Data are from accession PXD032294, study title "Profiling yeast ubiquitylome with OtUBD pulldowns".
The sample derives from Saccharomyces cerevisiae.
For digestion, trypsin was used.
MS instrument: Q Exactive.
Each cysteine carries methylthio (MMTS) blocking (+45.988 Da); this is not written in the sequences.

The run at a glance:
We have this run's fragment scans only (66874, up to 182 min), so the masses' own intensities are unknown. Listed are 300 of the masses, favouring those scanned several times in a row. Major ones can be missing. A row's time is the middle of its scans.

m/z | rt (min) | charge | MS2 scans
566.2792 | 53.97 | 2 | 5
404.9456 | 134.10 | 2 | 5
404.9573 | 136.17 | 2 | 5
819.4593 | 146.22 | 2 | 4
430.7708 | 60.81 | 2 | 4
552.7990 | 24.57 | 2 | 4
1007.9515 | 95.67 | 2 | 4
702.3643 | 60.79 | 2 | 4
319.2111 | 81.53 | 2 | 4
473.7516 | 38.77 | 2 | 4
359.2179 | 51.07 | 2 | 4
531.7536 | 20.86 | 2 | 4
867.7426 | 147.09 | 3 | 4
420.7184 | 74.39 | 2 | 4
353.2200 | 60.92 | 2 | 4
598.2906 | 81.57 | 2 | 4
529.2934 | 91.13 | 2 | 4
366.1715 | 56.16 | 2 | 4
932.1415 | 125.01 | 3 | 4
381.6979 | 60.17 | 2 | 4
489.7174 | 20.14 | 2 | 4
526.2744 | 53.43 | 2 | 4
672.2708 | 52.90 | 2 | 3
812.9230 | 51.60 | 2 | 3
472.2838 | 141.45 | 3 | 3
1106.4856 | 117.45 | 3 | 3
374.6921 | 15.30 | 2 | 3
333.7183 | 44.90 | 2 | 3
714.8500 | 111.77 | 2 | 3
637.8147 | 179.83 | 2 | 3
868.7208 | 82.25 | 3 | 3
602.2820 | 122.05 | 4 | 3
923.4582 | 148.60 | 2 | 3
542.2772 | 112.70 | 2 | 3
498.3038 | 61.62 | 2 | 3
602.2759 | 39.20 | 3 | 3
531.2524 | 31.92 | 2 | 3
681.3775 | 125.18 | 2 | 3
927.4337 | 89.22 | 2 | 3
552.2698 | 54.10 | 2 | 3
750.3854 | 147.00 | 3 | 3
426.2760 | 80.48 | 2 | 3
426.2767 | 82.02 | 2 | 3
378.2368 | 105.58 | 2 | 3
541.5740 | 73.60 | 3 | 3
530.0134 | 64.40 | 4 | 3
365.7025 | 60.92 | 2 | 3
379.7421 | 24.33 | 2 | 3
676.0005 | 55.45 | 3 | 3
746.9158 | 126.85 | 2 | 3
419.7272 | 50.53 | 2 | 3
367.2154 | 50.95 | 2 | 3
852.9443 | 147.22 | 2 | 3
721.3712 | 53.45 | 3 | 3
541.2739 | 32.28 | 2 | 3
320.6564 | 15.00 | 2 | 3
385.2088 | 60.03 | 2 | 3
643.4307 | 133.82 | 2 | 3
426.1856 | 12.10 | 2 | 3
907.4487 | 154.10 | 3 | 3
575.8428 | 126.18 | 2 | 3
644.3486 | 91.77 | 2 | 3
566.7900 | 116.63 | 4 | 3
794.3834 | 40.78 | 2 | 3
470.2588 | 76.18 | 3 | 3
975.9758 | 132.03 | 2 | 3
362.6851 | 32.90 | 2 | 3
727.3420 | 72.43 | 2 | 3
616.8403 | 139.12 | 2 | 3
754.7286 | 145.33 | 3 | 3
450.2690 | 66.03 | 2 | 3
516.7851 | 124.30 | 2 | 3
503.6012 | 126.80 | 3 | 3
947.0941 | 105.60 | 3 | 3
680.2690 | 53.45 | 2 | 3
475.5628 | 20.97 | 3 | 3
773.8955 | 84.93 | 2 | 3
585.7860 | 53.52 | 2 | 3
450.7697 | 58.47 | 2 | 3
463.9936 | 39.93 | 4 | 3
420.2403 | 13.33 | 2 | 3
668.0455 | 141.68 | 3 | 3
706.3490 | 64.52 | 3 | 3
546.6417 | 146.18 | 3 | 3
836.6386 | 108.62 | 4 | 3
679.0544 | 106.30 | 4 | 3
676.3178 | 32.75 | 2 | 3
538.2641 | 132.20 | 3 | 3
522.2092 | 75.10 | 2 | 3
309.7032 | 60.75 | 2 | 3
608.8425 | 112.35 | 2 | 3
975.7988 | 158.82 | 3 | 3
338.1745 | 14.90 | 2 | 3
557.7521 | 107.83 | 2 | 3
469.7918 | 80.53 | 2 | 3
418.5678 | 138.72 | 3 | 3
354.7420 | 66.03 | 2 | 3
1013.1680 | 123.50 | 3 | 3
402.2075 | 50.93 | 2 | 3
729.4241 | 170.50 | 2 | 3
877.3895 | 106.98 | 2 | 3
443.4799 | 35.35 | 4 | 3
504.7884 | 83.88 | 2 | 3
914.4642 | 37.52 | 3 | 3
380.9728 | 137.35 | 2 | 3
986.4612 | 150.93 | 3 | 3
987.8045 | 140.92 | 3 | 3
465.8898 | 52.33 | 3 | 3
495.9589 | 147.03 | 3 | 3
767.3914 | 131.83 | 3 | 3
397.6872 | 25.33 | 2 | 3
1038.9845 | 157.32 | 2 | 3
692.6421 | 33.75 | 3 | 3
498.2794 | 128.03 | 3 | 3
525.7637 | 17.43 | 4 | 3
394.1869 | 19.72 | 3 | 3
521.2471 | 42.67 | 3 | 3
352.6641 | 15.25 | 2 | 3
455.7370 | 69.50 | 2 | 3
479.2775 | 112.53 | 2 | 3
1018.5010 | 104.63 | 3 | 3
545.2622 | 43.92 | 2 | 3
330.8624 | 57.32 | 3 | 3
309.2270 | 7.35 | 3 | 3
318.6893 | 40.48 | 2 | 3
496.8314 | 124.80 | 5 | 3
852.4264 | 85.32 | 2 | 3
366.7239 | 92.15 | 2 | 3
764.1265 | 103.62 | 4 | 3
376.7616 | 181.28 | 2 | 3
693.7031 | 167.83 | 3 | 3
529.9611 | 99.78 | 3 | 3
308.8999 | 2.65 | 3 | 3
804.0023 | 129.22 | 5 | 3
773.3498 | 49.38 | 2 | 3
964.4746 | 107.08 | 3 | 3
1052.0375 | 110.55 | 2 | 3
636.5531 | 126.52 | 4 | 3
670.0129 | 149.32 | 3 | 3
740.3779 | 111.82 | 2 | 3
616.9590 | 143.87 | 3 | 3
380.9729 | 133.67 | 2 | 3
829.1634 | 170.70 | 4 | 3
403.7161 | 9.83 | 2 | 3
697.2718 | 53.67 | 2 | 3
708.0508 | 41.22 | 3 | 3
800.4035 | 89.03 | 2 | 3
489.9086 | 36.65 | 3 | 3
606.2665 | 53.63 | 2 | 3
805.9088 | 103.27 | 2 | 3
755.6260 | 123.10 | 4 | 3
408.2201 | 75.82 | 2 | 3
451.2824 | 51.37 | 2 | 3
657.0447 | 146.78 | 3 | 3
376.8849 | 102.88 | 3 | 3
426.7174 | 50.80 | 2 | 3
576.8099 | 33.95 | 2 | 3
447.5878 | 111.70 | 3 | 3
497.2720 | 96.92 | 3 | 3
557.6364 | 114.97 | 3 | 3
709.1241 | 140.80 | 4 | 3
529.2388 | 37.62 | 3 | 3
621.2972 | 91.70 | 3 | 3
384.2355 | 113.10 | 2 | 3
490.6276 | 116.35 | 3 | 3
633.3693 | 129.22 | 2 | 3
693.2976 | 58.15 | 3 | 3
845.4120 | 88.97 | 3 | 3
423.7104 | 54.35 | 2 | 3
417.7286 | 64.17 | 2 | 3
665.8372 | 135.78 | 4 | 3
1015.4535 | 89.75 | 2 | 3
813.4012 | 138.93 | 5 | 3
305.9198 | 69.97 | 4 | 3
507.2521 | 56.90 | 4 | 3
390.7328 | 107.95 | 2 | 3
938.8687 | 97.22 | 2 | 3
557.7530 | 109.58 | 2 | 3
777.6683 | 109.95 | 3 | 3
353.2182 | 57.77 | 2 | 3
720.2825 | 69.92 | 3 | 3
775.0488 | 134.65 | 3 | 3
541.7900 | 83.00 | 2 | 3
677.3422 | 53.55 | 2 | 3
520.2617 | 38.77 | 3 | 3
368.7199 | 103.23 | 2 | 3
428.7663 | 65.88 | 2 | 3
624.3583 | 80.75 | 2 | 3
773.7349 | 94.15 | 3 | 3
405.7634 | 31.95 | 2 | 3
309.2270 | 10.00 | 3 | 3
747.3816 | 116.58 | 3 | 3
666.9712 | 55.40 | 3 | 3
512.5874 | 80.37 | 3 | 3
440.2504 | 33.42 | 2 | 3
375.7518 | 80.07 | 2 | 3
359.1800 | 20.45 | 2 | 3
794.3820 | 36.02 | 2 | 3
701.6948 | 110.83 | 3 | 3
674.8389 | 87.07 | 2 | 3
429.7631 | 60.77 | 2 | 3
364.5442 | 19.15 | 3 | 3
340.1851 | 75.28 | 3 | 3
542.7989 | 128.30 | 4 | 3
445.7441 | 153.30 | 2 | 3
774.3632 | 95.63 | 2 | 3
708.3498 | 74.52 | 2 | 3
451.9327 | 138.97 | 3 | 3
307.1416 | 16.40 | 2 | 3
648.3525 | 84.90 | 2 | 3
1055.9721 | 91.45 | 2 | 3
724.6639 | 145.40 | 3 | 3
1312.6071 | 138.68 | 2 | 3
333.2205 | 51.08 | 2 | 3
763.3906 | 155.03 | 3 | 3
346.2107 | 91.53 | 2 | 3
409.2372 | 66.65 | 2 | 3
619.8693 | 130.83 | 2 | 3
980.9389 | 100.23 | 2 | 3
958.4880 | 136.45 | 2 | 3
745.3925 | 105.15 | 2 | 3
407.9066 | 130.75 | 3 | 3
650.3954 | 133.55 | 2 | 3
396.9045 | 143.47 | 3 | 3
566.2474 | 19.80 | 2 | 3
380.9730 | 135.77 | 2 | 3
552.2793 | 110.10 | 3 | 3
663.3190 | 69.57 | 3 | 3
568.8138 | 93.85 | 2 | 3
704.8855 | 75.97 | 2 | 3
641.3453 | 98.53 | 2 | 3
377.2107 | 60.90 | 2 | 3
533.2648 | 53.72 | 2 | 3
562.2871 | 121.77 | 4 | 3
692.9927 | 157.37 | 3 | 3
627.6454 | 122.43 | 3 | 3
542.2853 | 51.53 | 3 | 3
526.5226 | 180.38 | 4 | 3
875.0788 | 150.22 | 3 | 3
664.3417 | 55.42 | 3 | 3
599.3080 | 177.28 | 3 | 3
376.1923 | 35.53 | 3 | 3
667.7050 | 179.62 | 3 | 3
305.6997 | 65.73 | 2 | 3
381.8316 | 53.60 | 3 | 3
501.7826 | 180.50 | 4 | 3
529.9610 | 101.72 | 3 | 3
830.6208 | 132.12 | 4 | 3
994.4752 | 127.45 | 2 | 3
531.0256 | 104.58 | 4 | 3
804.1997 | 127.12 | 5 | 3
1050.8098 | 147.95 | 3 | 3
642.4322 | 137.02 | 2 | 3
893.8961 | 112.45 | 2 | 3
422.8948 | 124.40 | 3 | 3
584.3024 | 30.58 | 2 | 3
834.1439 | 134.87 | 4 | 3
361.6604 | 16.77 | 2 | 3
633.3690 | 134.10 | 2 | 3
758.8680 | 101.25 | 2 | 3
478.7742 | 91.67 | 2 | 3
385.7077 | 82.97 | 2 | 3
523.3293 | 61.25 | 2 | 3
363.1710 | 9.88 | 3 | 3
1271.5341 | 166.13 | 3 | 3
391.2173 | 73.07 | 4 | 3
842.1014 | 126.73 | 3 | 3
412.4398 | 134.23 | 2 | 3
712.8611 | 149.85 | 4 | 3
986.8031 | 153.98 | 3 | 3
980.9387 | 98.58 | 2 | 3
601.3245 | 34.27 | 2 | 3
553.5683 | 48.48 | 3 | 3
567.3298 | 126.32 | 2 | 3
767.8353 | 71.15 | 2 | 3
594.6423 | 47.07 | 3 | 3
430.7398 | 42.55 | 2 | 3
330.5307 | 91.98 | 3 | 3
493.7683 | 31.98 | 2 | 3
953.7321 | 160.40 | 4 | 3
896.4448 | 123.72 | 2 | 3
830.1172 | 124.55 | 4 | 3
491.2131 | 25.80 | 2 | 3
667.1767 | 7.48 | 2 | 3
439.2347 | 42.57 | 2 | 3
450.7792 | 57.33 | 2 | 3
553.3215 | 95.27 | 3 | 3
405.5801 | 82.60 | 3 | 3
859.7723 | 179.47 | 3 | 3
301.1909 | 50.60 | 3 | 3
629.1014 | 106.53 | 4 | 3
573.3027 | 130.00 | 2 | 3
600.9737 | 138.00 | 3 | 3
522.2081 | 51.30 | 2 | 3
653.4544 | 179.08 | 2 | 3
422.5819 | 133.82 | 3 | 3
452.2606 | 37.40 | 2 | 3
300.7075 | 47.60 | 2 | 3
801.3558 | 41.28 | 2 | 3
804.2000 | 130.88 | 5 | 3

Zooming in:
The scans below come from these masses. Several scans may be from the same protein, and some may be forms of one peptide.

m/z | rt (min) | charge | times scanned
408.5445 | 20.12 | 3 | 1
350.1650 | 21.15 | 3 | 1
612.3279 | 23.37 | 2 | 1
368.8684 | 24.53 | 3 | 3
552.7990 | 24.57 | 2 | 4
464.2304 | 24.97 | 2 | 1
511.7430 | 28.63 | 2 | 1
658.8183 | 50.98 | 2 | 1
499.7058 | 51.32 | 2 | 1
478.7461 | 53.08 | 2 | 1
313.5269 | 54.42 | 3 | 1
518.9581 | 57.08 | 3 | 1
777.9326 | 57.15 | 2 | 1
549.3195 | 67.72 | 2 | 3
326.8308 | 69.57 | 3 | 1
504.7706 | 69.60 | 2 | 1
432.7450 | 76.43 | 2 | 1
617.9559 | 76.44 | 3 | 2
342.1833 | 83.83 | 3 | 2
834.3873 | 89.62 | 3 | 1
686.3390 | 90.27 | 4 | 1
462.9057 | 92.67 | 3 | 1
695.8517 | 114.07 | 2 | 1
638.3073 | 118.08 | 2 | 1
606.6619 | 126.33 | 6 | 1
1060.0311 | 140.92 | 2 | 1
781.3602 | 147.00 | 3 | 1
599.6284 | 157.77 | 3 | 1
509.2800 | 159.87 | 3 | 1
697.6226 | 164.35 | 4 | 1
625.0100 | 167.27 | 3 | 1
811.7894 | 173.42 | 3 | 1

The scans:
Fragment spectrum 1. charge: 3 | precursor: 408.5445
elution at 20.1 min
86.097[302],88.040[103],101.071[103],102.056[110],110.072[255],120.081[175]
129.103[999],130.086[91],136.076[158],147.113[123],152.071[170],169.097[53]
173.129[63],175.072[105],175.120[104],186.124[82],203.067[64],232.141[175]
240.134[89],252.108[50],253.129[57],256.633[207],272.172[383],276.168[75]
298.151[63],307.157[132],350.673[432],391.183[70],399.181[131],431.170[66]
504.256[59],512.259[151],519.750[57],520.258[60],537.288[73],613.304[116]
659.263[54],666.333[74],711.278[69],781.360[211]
What each peak is: 175.120: y1; 272.172: y2; 537.288: y4; 666.333: y5; 781.360: y6; 391.183: y6^2; 519.750: y9^2; 186.124: b2; 520.258: y4-NH3; 169.097: b2-NH3; 86.097: immonium L/I; 88.040: immonium D; 101.071: immonium Q; 102.056: immonium E; 110.072: immonium H
Call: GKGSIDEQHPR, probability 0.99
From: Pyruvate decarboxylase isozyme 1 (PDC1, P06169) (or a close relative)

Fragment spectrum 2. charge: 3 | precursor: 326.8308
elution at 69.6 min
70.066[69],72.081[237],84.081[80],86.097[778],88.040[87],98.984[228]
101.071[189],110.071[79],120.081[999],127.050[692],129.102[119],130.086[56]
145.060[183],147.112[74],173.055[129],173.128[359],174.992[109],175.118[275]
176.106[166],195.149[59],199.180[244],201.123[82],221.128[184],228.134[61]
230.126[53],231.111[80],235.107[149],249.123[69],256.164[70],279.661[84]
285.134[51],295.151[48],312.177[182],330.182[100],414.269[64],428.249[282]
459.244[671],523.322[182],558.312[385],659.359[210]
What each peak is: 175.118: y1; 312.177: y2; 459.244: y3; 230.126: y3^2; 558.312: y4; 279.661: y4^2; 659.359: y5; 330.182: y5^2; 173.055: b2; 295.151: y2-NH3; 145.060: a2; 173.128: internal-TV-CO; 201.123: internal-TV; 221.128: internal-FT-CO; 231.111: internal-FT-H2O; 249.123: internal-FT; 285.134: internal-FH; 72.081: immonium V; 88.040: immonium D; 110.071: immonium H; 120.081: immonium F
Call: GDFTVFHR, probability 0.99
From: Pyruvate decarboxylase isozyme 1 (PDC1, P06169) (or a close relative)

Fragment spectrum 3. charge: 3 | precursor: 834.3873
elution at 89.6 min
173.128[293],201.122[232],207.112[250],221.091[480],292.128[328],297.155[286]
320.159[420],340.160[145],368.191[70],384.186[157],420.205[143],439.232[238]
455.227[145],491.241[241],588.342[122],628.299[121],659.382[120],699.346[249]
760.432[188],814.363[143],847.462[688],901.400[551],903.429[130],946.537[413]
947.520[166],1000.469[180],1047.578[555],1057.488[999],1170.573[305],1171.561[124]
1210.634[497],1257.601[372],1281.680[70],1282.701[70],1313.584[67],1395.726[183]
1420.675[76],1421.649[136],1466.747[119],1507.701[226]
What each peak is: 420.205: y4; 491.241: y5; 628.299: y6; 699.346: y7; 814.363: y8; 901.400: y9; 1000.469: y10; 1057.488: y11; 1170.573: y12; 1257.601: y13; 1420.675: y14; 1507.701: y15; 221.091: b2; 320.159: b3; 1313.584: b12-H2O; 173.128: internal-SI-CO; 201.122: internal-SI; 292.128: internal-YQ; 297.155: internal-PAQ; 384.186: internal-QSPA
Call: YGVYQSPAQSYSIGVSDAHAASDK, probability 0.99
From: Eisosome protein 1 (EIS1, Q05050)

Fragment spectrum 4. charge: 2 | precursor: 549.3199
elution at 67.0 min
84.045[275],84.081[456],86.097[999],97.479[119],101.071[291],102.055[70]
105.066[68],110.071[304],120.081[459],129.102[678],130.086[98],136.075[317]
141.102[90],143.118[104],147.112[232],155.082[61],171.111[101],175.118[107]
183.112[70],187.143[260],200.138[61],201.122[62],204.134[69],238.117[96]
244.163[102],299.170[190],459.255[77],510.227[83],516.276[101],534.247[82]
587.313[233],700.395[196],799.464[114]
What each peak is: 147.112: y1; 204.134: y2; 459.255: y5; 516.276: y6; 587.313: y7; 700.395: y8; 799.464: y9; 171.111: b2; 299.170: b3; 129.102: y1-H2O; 130.086: y1-NH3; 143.118: a2; 84.045: immonium Q-NH3; 84.081: immonium K-NH3; 86.097: immonium L/I; 101.071: immonium Q
Call: GLQVIAGPGTGK, probability 0.99
From: ATP-dependent DNA helicase SRS2 (SRS2, P12954)

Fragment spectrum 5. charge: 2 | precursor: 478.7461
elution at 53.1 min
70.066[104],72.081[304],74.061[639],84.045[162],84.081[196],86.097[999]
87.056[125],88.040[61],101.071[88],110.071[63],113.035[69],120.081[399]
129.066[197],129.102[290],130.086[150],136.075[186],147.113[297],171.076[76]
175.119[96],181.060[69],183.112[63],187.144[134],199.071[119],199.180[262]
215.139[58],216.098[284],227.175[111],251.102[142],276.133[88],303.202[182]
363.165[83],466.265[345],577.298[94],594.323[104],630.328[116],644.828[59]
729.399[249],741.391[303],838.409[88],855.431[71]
What each peak is: 147.113: y1; 303.202: y3; 466.265: y4; 594.323: y5; 741.391: y6; 855.431: y7; 216.098: b2; 363.165: b3; 129.102: y1-H2O; 130.086: y1-NH3; 577.298: y5-NH3; 838.409: y7-NH3; 199.071: b2-NH3; 74.061: a1; 276.133: internal-FQ; 72.081: immonium V; 84.045: immonium Q-NH3; 84.081: immonium K-NH3; 87.056: immonium N; 101.071: immonium Q; 120.081: immonium F; 136.075: immonium Y
Call: TNFQYGVK, probability 0.99
From: Eisosome protein 1 (EIS1, Q05050)

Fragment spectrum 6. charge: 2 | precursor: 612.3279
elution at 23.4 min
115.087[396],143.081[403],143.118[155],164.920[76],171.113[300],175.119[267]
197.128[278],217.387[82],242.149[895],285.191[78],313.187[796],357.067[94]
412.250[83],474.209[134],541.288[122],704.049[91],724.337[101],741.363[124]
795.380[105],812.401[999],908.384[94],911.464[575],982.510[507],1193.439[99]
What each peak is: 741.363: y6; 812.401: y7; 911.464: y8; 982.510: y9; 541.288: y10^2; 143.081: b2; 242.149: b3; 313.187: b4; 724.337: y6-NH3; 795.380: y7-NH3; 115.087: a2; 285.191: a4; 143.118: internal-AV-CO; 171.113: internal-AV
Call: AAVAVAQSNHQK, probability 0.90
From: Eisosome protein 1 (EIS1, Q05050)

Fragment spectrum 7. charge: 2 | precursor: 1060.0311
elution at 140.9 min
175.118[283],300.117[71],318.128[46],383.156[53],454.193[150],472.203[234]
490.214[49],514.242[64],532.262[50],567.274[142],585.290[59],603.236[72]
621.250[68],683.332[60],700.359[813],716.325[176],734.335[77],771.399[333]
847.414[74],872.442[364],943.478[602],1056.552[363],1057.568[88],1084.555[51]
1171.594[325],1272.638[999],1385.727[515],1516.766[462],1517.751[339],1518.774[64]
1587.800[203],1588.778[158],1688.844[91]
What each peak is: 175.118: y1; 700.359: y6; 771.399: y7; 872.442: y8; 943.478: y9; 1056.552: y10; 1171.594: y11; 1272.638: y12; 1385.727: y13; 1688.844: y16; 532.262: b5; 734.335: b7; 847.414: b8; 1516.766: b15; 1587.800: b16; 683.332: y6-NH3; 514.242: b5-H2O; 585.290: b6-H2O; 716.325: b7-H2O; 300.117: internal-SET-H2O; 318.128: internal-SET
Call: ISETTAMITDIATAPAEIDR, probability 0.99
From: Pyruvate decarboxylase isozyme 1 (PDC1, P06169)

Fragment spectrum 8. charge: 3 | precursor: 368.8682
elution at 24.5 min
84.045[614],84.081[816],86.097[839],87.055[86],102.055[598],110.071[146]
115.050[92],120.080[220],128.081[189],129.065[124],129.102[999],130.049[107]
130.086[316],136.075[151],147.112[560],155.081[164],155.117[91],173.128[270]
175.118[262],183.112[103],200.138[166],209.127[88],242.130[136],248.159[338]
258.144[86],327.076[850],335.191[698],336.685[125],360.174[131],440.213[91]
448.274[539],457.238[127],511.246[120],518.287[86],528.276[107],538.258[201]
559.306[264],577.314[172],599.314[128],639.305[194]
What each peak is: 147.112: y1; 248.159: y2; 335.191: y3; 448.274: y4; 577.314: y5; 200.138: b2; 457.238: b4; 528.276: b5; 129.102: y1-H2O; 130.086: y1-NH3; 559.306: y5-H2O; 183.112: b2-NH3; 440.213: b4-NH3; 511.246: b5-NH3; 639.305: b6-H2O; 258.144: internal-KE; 84.045: immonium E-H2O; 84.081: immonium K-NH3; 86.097: immonium L/I; 102.055: immonium E
Call: AKEQAELSTK, probability 0.99
From: Eisosome protein 1 (EIS1, Q05050)

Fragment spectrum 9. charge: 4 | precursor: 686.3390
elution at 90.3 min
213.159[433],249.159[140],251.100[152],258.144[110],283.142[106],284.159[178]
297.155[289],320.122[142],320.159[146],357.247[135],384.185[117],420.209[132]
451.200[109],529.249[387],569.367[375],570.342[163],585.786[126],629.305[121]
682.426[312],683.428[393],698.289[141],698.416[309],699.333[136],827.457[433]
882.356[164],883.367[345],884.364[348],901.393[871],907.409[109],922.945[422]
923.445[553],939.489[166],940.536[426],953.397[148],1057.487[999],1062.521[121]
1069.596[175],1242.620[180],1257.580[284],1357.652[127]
Relative to scan 3, this peptide measures about 241.19 Da heavier. Recurring here: that scan's y4, y7, y9 and y11.
What each peak is: 420.209: y4; 699.333: y7; 901.393: y9; 451.200: y9^2; 1057.487: y11; 529.249: y11^2; 585.786: y12^2; 629.305: y13^2; 939.489: b8; 884.364: y9-NH3; 258.144: internal-SIG; 297.155: internal-PAQ; 320.159: internal-YGV; 384.185: internal-QSPA
Call: LKYGVYQSPAQSYSIGVSDAHAASDK, probability 0.90
From: Eisosome protein 1 (EIS1, Q05050)

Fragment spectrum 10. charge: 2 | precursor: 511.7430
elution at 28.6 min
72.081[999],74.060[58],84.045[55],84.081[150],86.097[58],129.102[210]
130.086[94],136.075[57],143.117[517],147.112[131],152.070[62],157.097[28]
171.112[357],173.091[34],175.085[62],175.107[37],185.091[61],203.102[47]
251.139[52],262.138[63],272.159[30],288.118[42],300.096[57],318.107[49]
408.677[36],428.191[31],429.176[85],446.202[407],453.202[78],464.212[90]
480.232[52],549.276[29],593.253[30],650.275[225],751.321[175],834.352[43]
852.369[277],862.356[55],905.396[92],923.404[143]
What each peak is: 147.112: y1; 262.138: y2; 464.212: y3; 593.253: y4; 650.275: y5; 751.321: y6; 852.369: y7; 923.404: y8; 171.112: b2; 272.159: b3; 129.102: y1-H2O; 130.086: y1-NH3; 446.202: y3-H2O; 834.352: y7-H2O; 905.396: y8-H2O; 453.202: y8-H2O^2; 143.117: a2; 173.091: internal-AT; 175.107: internal-TT-CO; 185.091: internal-TT-H2O; 203.102: internal-TT; 288.118: internal-TGE; 318.107: internal-W(ox)D; 72.081: immonium V; 74.060: immonium T; 84.045: immonium E-H2O; 84.081: immonium K-NH3
Call: VATTGEW(ox)DK, probability 0.90
From: Pyruvate decarboxylase isozyme 1 (PDC1, P06169)

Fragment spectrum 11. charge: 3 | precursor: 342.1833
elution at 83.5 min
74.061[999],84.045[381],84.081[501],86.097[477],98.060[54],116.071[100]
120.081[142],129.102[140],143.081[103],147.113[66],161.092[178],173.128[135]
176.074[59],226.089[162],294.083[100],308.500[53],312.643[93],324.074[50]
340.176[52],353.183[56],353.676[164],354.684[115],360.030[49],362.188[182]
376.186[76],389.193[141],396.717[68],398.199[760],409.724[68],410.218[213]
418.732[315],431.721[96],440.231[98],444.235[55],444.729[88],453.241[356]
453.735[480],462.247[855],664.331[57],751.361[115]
What each peak is: -
Call: no reliable match

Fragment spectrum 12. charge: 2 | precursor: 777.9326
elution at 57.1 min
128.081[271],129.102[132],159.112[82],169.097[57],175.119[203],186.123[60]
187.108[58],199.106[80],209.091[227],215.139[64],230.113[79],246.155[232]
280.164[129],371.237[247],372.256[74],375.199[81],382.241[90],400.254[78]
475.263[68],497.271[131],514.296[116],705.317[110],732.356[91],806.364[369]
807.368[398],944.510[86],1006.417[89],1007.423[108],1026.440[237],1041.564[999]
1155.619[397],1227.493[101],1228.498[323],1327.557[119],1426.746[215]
What each peak is: 175.119: y1; 371.237: y3; 944.510: y9; 1041.564: y10; 1155.619: y11; 1426.746: y14; 186.123: b2; 400.254: b4; 514.296: b5; 169.097: b2-NH3; 382.241: b4-H2O; 497.271: b5-NH3; 372.256: a4; 159.112: internal-SV-CO; 187.108: internal-SV; 215.139: internal-TI
Call: KGTINPSNSSVVPVR, probability 0.99
From: Serine/threonine-protein kinase YPK1 (YPK1, P12688)

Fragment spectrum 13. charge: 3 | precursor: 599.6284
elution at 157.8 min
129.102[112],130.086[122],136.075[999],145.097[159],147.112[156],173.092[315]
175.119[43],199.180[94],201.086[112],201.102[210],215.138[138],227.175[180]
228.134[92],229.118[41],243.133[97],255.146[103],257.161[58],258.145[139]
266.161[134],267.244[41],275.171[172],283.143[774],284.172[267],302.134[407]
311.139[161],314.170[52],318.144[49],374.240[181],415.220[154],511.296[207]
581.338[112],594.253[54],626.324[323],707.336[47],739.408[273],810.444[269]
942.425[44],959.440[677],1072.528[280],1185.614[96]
What each peak is: 147.112: y1; 284.172: y2; 511.296: y4; 626.324: y5; 739.408: y6; 810.444: y7; 959.440: y8; 1072.528: y9; 1185.614: y10; 311.139: b2; 129.102: y1-H2O; 130.086: y1-NH3; 266.161: y2-H2O; 594.253: b5-H2O; 707.336: b6-H2O; 283.143: a2; 145.097: internal-TA-CO; 173.092: internal-TA; 199.180: internal-LL-CO; 201.086: internal-AE; 215.138: internal-EL-CO; 227.175: internal-LL; 228.134: internal-NL; 229.118: internal-LD; 243.133: internal-EL; 302.134: internal-TAE; 314.170: internal-AEL; 415.220: internal-TAEL; 136.075: immonium Y
Call: FYTAELLCALDNLHK, probability 0.99
From: Serine/threonine-protein kinase YPK1 (YPK1, P12688)

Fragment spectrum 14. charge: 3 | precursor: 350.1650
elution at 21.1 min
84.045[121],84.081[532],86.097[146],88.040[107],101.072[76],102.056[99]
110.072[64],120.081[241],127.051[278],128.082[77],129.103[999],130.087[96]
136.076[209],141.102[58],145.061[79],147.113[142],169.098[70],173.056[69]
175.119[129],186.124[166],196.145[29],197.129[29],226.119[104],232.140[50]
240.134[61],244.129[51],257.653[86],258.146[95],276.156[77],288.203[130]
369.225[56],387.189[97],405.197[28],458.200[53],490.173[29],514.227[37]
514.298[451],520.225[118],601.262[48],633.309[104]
What each peak is: 147.113: y1; 276.156: y2; 405.197: y3; 520.225: y4; 633.309: y5; 173.056: b2; 129.103: y1-H2O; 130.087: y1-NH3; 258.146: y2-H2O; 387.189: y3-H2O; 145.061: a2; 84.045: immonium E-H2O; 84.081: immonium K-NH3; 86.097: immonium L/I; 88.040: immonium D; 102.056: immonium E
Call: GDDKIDEEK, probability 0.99
From: Eisosome protein 1 (EIS1, Q05050)

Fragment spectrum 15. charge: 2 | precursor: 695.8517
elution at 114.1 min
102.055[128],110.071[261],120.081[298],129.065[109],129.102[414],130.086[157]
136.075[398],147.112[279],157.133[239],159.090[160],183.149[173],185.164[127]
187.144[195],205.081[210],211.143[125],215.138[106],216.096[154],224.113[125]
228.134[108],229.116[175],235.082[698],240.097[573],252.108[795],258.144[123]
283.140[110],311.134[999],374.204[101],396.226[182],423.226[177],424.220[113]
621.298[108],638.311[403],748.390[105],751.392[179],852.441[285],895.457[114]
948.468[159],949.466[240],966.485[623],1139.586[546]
What each peak is: 147.112: y1; 748.390: y6; 895.457: y7; 1139.586: y9; 252.108: b2; 129.102: y1-H2O; 130.086: y1-NH3; 235.082: b2-NH3; 224.113: a2; 110.071: immonium H; 120.081: immonium F; 159.090: immonium W
Call: NHPFFSQLSWK, probability 0.90
From: Serine/threonine-protein kinase YPK1 (YPK1, P12688)

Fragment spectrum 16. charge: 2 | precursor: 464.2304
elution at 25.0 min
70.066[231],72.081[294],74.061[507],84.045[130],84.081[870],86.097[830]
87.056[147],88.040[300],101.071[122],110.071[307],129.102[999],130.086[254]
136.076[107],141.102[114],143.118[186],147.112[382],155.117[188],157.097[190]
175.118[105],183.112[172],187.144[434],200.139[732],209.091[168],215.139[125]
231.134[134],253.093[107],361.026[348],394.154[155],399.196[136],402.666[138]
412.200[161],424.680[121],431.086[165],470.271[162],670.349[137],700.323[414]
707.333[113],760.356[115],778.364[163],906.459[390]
What each peak is: 147.112: y1; 470.271: y4; 700.323: y6; 129.102: y1-H2O; 130.086: y1-NH3; 87.056: a1; 200.139: a2; 72.081: immonium V; 84.081: immonium K-NH3; 86.097: immonium L/I; 88.040: immonium D; 110.071: immonium H
Call: NIDDHSVK, probability 0.90
From: AP-1 accessory protein LAA1 (LAA1, P39526)

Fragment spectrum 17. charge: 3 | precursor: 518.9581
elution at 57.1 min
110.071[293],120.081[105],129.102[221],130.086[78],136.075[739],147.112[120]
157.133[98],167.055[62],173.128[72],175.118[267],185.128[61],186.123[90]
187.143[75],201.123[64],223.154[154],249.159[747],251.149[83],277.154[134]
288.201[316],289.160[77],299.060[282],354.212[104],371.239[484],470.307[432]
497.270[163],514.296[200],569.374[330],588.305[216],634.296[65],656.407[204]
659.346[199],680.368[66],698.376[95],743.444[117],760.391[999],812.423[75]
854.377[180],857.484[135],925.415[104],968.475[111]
The same neutral mass as scan 12, at another charge and at about the same time. The peaks in common include scan 12's b2, b5, y1 and y3.
What each peak is: 175.118: y1; 371.239: y3; 470.307: y4; 569.374: y5; 656.407: y6; 743.444: y7; 857.484: y8; 186.123: b2; 514.296: b5; 698.376: b7; 812.423: b8; 354.212: y3-NH3; 497.270: b5-NH3; 680.368: b7-H2O; 968.475: b10-H2O
Call: KGTINPSNSSVVPVR, probability 0.99
From: Serine/threonine-protein kinase YPK1 (YPK1, P12688)

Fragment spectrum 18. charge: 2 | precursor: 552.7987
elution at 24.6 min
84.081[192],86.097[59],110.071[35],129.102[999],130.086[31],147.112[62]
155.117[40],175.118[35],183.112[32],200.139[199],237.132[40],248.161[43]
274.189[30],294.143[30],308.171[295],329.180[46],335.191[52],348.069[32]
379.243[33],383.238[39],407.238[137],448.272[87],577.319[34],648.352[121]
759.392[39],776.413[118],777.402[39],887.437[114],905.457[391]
The same neutral mass as scan 8, in a different charge state and at about the same time. Recurring here: scan 8's b2, y1, y2, y3, y4 and y5.
What each peak is: 147.112: y1; 248.161: y2; 335.191: y3; 448.272: y4; 577.319: y5; 648.352: y6; 776.413: y7; 905.457: y8; 200.139: b2; 329.180: b3; 129.102: y1-H2O; 130.086: y1-NH3; 759.392: y7-NH3; 887.437: y8-H2O; 183.112: b2-NH3; 84.081: immonium K-NH3; 86.097: immonium L/I
Call: AKEQAELSTK, probability 0.99
From: Eisosome protein 1 (EIS1, Q05050)

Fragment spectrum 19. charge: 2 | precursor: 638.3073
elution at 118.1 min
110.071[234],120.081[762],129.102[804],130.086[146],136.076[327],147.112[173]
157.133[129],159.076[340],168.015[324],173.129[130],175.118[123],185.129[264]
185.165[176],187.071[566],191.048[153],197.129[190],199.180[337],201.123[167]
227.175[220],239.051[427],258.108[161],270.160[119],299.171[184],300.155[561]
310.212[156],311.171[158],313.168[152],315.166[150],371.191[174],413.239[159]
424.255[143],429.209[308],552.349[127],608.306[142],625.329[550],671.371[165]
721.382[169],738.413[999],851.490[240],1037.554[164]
What each peak is: 168.015: y1; 239.051: y2; 187.071: b2; 315.166: b3; 429.209: b4; 625.329: b6; 313.168: b6^2; 738.413: b7; 851.490: b8; 1037.554: b10; 608.306: b6-NH3; 721.382: b7-NH3; 159.076: a2; 157.133: internal-LA-CO; 185.129: internal-LA; 197.129: internal-PV; 199.180: internal-IL-CO; 227.175: internal-IL; 258.108: internal-ADA; 300.155: internal-LAD; 310.212: internal-PVI; 311.171: internal-NPV; 371.191: internal-LADA; 413.239: internal-ILAD; 424.255: internal-NPVI
Call: DAKNPVILADAC, probability 0.99
From: Pyruvate decarboxylase isozyme 1 (PDC1, P06169) (or a close relative)

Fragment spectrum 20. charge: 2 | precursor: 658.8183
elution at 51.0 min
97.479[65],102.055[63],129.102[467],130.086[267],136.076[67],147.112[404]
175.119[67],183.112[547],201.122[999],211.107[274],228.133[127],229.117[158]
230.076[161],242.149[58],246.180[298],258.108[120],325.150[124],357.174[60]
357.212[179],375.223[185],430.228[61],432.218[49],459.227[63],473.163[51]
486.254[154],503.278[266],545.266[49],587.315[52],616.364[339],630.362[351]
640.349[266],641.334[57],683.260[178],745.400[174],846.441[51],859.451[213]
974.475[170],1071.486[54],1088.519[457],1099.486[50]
What each peak is: 147.112: y1; 246.180: y2; 375.223: y3; 503.278: y4; 616.364: y5; 745.400: y6; 859.451: y7; 430.228: y7^2; 974.475: y8; 1088.519: y9; 229.117: b2; 129.102: y1-H2O; 130.086: y1-NH3; 357.212: y3-H2O; 486.254: y4-NH3; 1071.486: y9-NH3; 211.107: b2-H2O; 325.150: b3-H2O; 683.260: b6-H2O; 102.055: a1; 201.122: a2; 230.076: internal-ND; 242.149: internal-IQ; 258.108: internal-QE; 357.174: internal-NEI; 473.163: internal-NDNE
Call: EVNDNEIQEVK, probability 0.99
From: AP-1 accessory protein LAA1 (LAA1, P39526)

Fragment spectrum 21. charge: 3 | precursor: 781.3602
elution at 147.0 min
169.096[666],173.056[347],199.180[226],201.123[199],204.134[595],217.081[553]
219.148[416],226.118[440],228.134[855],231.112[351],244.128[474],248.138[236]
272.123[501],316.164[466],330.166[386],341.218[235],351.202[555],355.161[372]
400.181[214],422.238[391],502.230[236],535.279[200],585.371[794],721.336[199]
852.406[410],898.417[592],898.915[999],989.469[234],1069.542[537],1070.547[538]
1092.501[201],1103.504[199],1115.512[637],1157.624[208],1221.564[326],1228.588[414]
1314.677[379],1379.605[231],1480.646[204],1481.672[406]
What each peak is: 204.134: y2; 351.202: y3; 422.238: y4; 852.406: y8; 989.469: y9; 1103.504: y10; 1379.605: y12; 1480.646: y13; 898.417: y16^2; 173.056: b2; 272.123: b3; 400.181: b4; 1092.501: b10-H2O; 1221.564: b11-H2O; 244.128: a3; 316.164: internal-FPA; 898.915: y16^2 isotope
Call: N(deam)GVQFPAFTFENHAETEAFGK, probability 0.95
From: Mannan polymerase I complex VAN1 subunit (VAN1, P23642)

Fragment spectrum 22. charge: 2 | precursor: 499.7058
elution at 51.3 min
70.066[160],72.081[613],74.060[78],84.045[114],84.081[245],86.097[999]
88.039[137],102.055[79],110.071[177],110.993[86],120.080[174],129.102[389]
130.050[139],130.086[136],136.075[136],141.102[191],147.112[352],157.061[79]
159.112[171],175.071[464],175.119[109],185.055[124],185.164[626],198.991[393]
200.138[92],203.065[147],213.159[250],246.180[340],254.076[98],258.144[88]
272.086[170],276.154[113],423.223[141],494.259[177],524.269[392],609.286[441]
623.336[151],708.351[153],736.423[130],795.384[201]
What each peak is: -
Call: no peptide assigned

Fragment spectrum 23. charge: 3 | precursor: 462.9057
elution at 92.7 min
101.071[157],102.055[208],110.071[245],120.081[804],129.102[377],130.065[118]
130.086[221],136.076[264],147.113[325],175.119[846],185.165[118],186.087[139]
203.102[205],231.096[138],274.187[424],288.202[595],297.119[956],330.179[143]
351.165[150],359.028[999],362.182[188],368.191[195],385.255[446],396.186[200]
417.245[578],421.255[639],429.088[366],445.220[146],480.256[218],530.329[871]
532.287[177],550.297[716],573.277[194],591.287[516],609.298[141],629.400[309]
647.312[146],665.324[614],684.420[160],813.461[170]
What each peak is: 175.119: y1; 274.187: y2; 421.255: y3; 550.297: y4; 665.324: y5; 609.298: b5; 532.287: y4-H2O; 647.312: y5-H2O; 445.220: y7-NH3^2; 362.182: b3-H2O; 591.287: b5-H2O; 102.055: a1; 480.256: internal-IHTQ; 101.071: immonium Q; 110.071: immonium H; 120.081: immonium F
Call: EIHTQLDEFVR, probability 0.99
From: AP-1 accessory protein LAA1 (LAA1, P39526)

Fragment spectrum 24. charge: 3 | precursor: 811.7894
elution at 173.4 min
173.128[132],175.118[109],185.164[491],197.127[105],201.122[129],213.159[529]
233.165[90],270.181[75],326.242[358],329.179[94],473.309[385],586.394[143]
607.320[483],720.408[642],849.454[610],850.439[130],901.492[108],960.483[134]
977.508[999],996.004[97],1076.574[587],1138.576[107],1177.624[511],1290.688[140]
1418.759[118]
What each peak is: 175.118: y1; 607.320: y5; 720.408: y6; 849.454: y7; 977.508: y8; 1076.574: y9; 1177.624: y10; 1290.688: y11; 1418.759: y12; 213.159: b2; 326.242: b3; 473.309: b4; 586.394: b5; 960.483: y8-NH3; 185.164: a2; 173.128: internal-SL-CO; 201.122: internal-SL; 329.179: internal-SLQ
Call: VILFIGDGSLQLTVQEISTMIR, probability 0.99
From: Pyruvate decarboxylase isozyme 1 (PDC1, P06169) (or a close relative)

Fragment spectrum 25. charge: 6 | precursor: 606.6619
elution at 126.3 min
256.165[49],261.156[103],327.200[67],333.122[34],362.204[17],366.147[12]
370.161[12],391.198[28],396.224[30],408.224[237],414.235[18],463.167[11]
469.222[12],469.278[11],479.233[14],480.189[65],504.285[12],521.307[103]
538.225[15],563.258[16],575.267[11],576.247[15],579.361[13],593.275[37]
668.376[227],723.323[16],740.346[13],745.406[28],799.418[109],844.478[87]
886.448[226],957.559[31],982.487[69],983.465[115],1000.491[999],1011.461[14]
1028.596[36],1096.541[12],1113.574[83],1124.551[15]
What each peak is: -
Call: no reliable match

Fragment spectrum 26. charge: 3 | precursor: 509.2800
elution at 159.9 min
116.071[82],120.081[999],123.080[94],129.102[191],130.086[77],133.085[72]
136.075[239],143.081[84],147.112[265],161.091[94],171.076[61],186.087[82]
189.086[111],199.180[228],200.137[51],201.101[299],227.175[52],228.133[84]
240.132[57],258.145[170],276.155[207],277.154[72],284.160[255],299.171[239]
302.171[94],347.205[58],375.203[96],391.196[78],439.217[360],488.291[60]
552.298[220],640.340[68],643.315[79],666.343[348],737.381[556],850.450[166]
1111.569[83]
What each peak is: 147.112: y1; 276.155: y2; 439.217: y3; 552.298: y4; 666.343: y5; 737.381: y6; 1111.569: y10; 189.086: b2; 302.171: b3; 129.102: y1-H2O; 130.086: y1-NH3; 258.145: y2-H2O; 171.076: b2-H2O; 284.160: b3-H2O; 161.091: a2; 186.087: internal-AN; 199.180: internal-II-CO; 200.137: internal-NL-CO; 227.175: internal-II; 228.133: internal-NL; 277.154: internal-LY; 299.171: internal-LAN; 375.203: internal-IGGF; 391.196: internal-NLY; 120.081: immonium F; 136.075: immonium Y
Call: STIIGGFLANLYEK, probability 0.99
From: Arginine--tRNA ligase, cytoplasmic (YDR341C, Q05506)

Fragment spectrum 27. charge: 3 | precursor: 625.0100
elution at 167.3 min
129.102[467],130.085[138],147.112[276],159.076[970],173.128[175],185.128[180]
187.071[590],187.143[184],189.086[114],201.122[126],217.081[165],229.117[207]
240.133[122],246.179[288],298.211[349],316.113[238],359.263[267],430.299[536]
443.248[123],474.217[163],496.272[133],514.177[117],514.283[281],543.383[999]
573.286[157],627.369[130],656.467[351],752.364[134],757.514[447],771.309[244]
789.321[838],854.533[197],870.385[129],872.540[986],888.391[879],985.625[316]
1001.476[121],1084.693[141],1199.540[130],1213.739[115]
What each peak is: 147.112: y1; 246.179: y2; 359.263: y3; 430.299: y4; 543.383: y5; 656.467: y6; 757.514: y7; 872.540: y8; 985.625: y9; 1084.693: y10; 1213.739: y11; 187.071: b2; 316.113: b3; 789.321: b7; 888.391: b8; 1001.476: b9; 129.102: y1-H2O; 130.085: y1-NH3; 854.533: y8-H2O; 514.177: b5-H2O; 771.309: b7-H2O; 870.385: b8-H2O; 1199.540: b11-H2O; 159.076: a2; 185.128: internal-LA; 189.086: internal-ES-CO; 201.122: internal-EV-CO; 217.081: internal-ES; 229.117: internal-EV; 298.211: internal-ILA; 443.248: internal-IDTI; 474.217: internal-ESEK
Call: DAESEKEVIDTILALVK, probability 0.99
From: Pyruvate decarboxylase isozyme 1 (PDC1, P06169)

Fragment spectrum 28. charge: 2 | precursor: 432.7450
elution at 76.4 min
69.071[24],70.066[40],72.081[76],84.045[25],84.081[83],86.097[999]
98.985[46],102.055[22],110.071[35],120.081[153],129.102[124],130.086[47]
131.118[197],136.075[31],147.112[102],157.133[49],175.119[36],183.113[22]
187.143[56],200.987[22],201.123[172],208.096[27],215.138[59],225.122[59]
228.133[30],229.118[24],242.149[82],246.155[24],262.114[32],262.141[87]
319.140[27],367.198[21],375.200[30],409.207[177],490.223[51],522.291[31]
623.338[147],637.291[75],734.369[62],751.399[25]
What each peak is: 147.112: y1; 262.141: y2; 409.207: y3; 522.291: y4; 623.338: y5; 751.399: y6; 242.149: b2; 129.102: y1-H2O; 130.086: y1-NH3; 734.369: y6-NH3; 367.198: y6-H2O^2; 225.122: b2-NH3; 187.143: internal-TI-CO; 215.138: internal-TI; 84.045: immonium Q-NH3; 84.081: immonium K-NH3; 86.097: immonium L/I; 120.081: immonium F
Call: LQTIFDK, probability 0.99
From: Serine/threonine-protein kinase YPK1 (YPK1, P12688)

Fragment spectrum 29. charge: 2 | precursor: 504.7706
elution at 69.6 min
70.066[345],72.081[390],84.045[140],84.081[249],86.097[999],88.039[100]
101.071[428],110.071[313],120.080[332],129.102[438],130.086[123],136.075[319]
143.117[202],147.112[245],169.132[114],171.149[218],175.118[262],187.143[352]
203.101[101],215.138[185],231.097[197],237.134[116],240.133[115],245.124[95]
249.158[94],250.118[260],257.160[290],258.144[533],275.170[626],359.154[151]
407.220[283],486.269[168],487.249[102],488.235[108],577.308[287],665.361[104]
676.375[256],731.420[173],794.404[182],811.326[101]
What each peak is: 147.112: y1; 731.420: y6; 129.102: y1-H2O; 130.086: y1-NH3; 250.118: a2; 84.045: immonium E-H2O; 84.081: immonium K-NH3; 86.097: immonium L/I; 101.071: immonium Q; 136.075: immonium Y
Call: NYLELQTK, probability 0.55 or NYLELTQK, probability 0.05
From: Serine/threonine-protein kinase KIN3 (KIN3, P22209), if the peptide is right

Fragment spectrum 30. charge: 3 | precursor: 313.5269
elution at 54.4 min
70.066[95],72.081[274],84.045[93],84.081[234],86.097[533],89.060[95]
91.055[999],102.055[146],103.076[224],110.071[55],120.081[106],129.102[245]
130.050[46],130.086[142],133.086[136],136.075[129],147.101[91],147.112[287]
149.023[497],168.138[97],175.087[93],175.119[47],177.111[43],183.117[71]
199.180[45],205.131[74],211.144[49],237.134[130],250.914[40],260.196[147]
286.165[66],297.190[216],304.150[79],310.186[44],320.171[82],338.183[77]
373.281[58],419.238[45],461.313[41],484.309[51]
What each peak is: 147.112: y1; 260.196: y2; 373.281: y3; 237.134: b2; 338.183: b3; 129.102: y1-H2O; 130.086: y1-NH3; 484.309: y4-H2O; 320.171: b3-H2O; 419.238: b4-H2O; 310.186: a3; 72.081: immonium V; 84.045: immonium E-H2O; 84.081: immonium K-NH3; 86.097: immonium L/I; 102.055: immonium E; 110.071: immonium H
Call: VHTVEILK, probability 0.99
From: AP-1 accessory protein LAA1 (LAA1, P39526)

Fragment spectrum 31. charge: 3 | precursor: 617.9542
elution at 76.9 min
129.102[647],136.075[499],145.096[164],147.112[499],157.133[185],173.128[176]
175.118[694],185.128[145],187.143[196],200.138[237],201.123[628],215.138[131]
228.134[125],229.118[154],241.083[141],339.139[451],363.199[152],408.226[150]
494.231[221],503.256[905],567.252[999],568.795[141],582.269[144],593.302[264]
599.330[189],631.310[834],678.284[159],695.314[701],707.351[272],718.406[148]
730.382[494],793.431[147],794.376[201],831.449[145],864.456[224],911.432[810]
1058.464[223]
What each peak is: 175.118: y1; 363.199: y3; 567.252: y5; 695.314: y6; 794.376: y7; 229.118: b2; 494.231: b4; 593.302: b5; 707.351: b6; 911.432: b8; 1058.464: b9; 503.256: y5-CH4SO; 631.310: y6-CH4SO; 678.284: y6-NH3; 730.382: y7-CH4SO; 201.123: a2; 200.138: internal-VQ-CO; 228.134: internal-VQ
Call: DLQHVNFGM(ox)VQGM(ox)STR, probability 0.99
From: Arginine--tRNA ligase, cytoplasmic (YDR341C, Q05506)

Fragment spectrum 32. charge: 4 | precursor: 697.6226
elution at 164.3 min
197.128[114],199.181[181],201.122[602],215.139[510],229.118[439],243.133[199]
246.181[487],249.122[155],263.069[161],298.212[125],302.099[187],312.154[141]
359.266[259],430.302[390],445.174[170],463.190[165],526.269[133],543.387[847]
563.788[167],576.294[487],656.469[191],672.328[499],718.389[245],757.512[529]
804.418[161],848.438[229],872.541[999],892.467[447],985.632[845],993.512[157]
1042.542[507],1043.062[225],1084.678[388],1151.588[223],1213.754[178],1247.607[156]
Against scan 27, this peptide measures about 914.45 Da heavier. The peaks in common include that scan's y4, y5, y6, y7, y8, y9, y10 and y11.
What each peak is: 246.181: y2; 359.266: y3; 430.302: y4; 543.387: y5; 656.469: y6; 757.512: y7; 872.541: y8; 985.632: y9; 1084.678: y10; 1213.754: y11; 1042.542: y19^2; 229.118: b2; 463.190: b4; 312.154: b3-CH4SO; 445.174: b4-H2O; 201.122: a2; 197.128: internal-TI-H2O; 215.139: internal-TI; 263.069: internal-DM(ox); 298.212: internal-ILA
Call: IDM(ox)SLKPNDAESEKEVIDTILALVK, probability 0.99
From: Pyruvate decarboxylase isozyme 1 (PDC1, P06169)

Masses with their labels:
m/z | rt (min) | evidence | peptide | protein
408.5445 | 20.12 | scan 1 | GKGSIDEQHPR | PDC1 (or a close relative)
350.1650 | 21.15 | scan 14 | GDDKIDEEK | EIS1
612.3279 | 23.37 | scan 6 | AAVAVAQSNHQK | EIS1
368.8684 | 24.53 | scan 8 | AKEQAELSTK | EIS1
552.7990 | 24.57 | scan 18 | AKEQAELSTK | EIS1
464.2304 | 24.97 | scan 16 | NIDDHSVK | LAA1
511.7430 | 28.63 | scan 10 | VATTGEW(ox)DK | PDC1
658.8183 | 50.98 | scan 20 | EVNDNEIQEVK | LAA1
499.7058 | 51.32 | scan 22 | unassigned | -
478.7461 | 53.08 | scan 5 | TNFQYGVK | EIS1
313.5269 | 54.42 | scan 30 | VHTVEILK | LAA1
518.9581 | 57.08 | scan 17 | KGTINPSNSSVVPVR | YPK1
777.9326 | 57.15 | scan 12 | KGTINPSNSSVVPVR | YPK1
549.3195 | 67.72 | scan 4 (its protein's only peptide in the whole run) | GLQVIAGPGTGK | SRS2 (rests on one peptide)
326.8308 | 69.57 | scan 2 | GDFTVFHR | PDC1 (or a close relative)
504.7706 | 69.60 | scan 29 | NYLELQTK (uncertain) | KIN3, if the peptide is right
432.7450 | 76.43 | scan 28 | LQTIFDK | YPK1
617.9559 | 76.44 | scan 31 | DLQHVNFGM(ox)VQGM(ox)STR | YDR341C
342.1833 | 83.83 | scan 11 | unassigned | -
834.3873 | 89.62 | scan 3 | YGVYQSPAQSYSIGVSDAHAASDK | EIS1
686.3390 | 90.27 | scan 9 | LKYGVYQSPAQSYSIGVSDAHAASDK | EIS1
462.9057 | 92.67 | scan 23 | EIHTQLDEFVR | LAA1
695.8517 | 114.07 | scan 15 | NHPFFSQLSWK | YPK1
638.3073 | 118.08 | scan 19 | DAKNPVILADAC | PDC1 (or a close relative)
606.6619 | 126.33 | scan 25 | unassigned | -
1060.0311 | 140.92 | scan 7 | ISETTAMITDIATAPAEIDR | PDC1
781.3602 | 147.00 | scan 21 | N(deam)GVQFPAFTFENHAETEAFGK | VAN1
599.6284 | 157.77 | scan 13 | FYTAELLCALDNLHK | YPK1
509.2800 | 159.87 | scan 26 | STIIGGFLANLYEK | YDR341C
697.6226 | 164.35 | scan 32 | IDM(ox)SLKPNDAESEKEVIDTILALVK | PDC1
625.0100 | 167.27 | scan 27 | DAESEKEVIDTILALVK | PDC1
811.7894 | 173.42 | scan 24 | VILFIGDGSLQLTVQEISTMIR | PDC1 (or a close relative)

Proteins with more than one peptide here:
- Scans 1, 2, 7, 10, 19, 24, 27 and 32: 8 peptides of Pyruvate decarboxylase isozyme 1 (PDC1, P06169). These scans cover residues 120-127, 132-151, 185-221, 248-258, 438-459 and 512-520 of its 563 residues. 4 of the peptides could also come from a close relative.
- Scans 3, 5, 6, 8, 9, 14 and 18: 6 peptides of Eisosome protein 1 (EIS1, Q05050). These scans cover residues 65-90, 231-238, 360-371, 629-638 and 684-692 of its 843 residues.
- Scans 12, 13, 15, 17 and 28: 4 peptides of Serine/threonine-protein kinase YPK1 (YPK1, P12688). These scans cover residues 55-69, 279-285, 449-463 and 598-608 of its 680 residues.
- Scans 16, 20, 23 and 30: 4 peptides of AP-1 accessory protein LAA1 (LAA1, P39526). These scans cover residues 36-57, 493-500 and 1614-1621 of its 2014 residues.
- Scans 26 and 31: 2 peptides of Arginine--tRNA ligase, cytoplasmic (YDR341C, Q05506). These scans cover residues 165-178 and 396-411 of its 607 residues.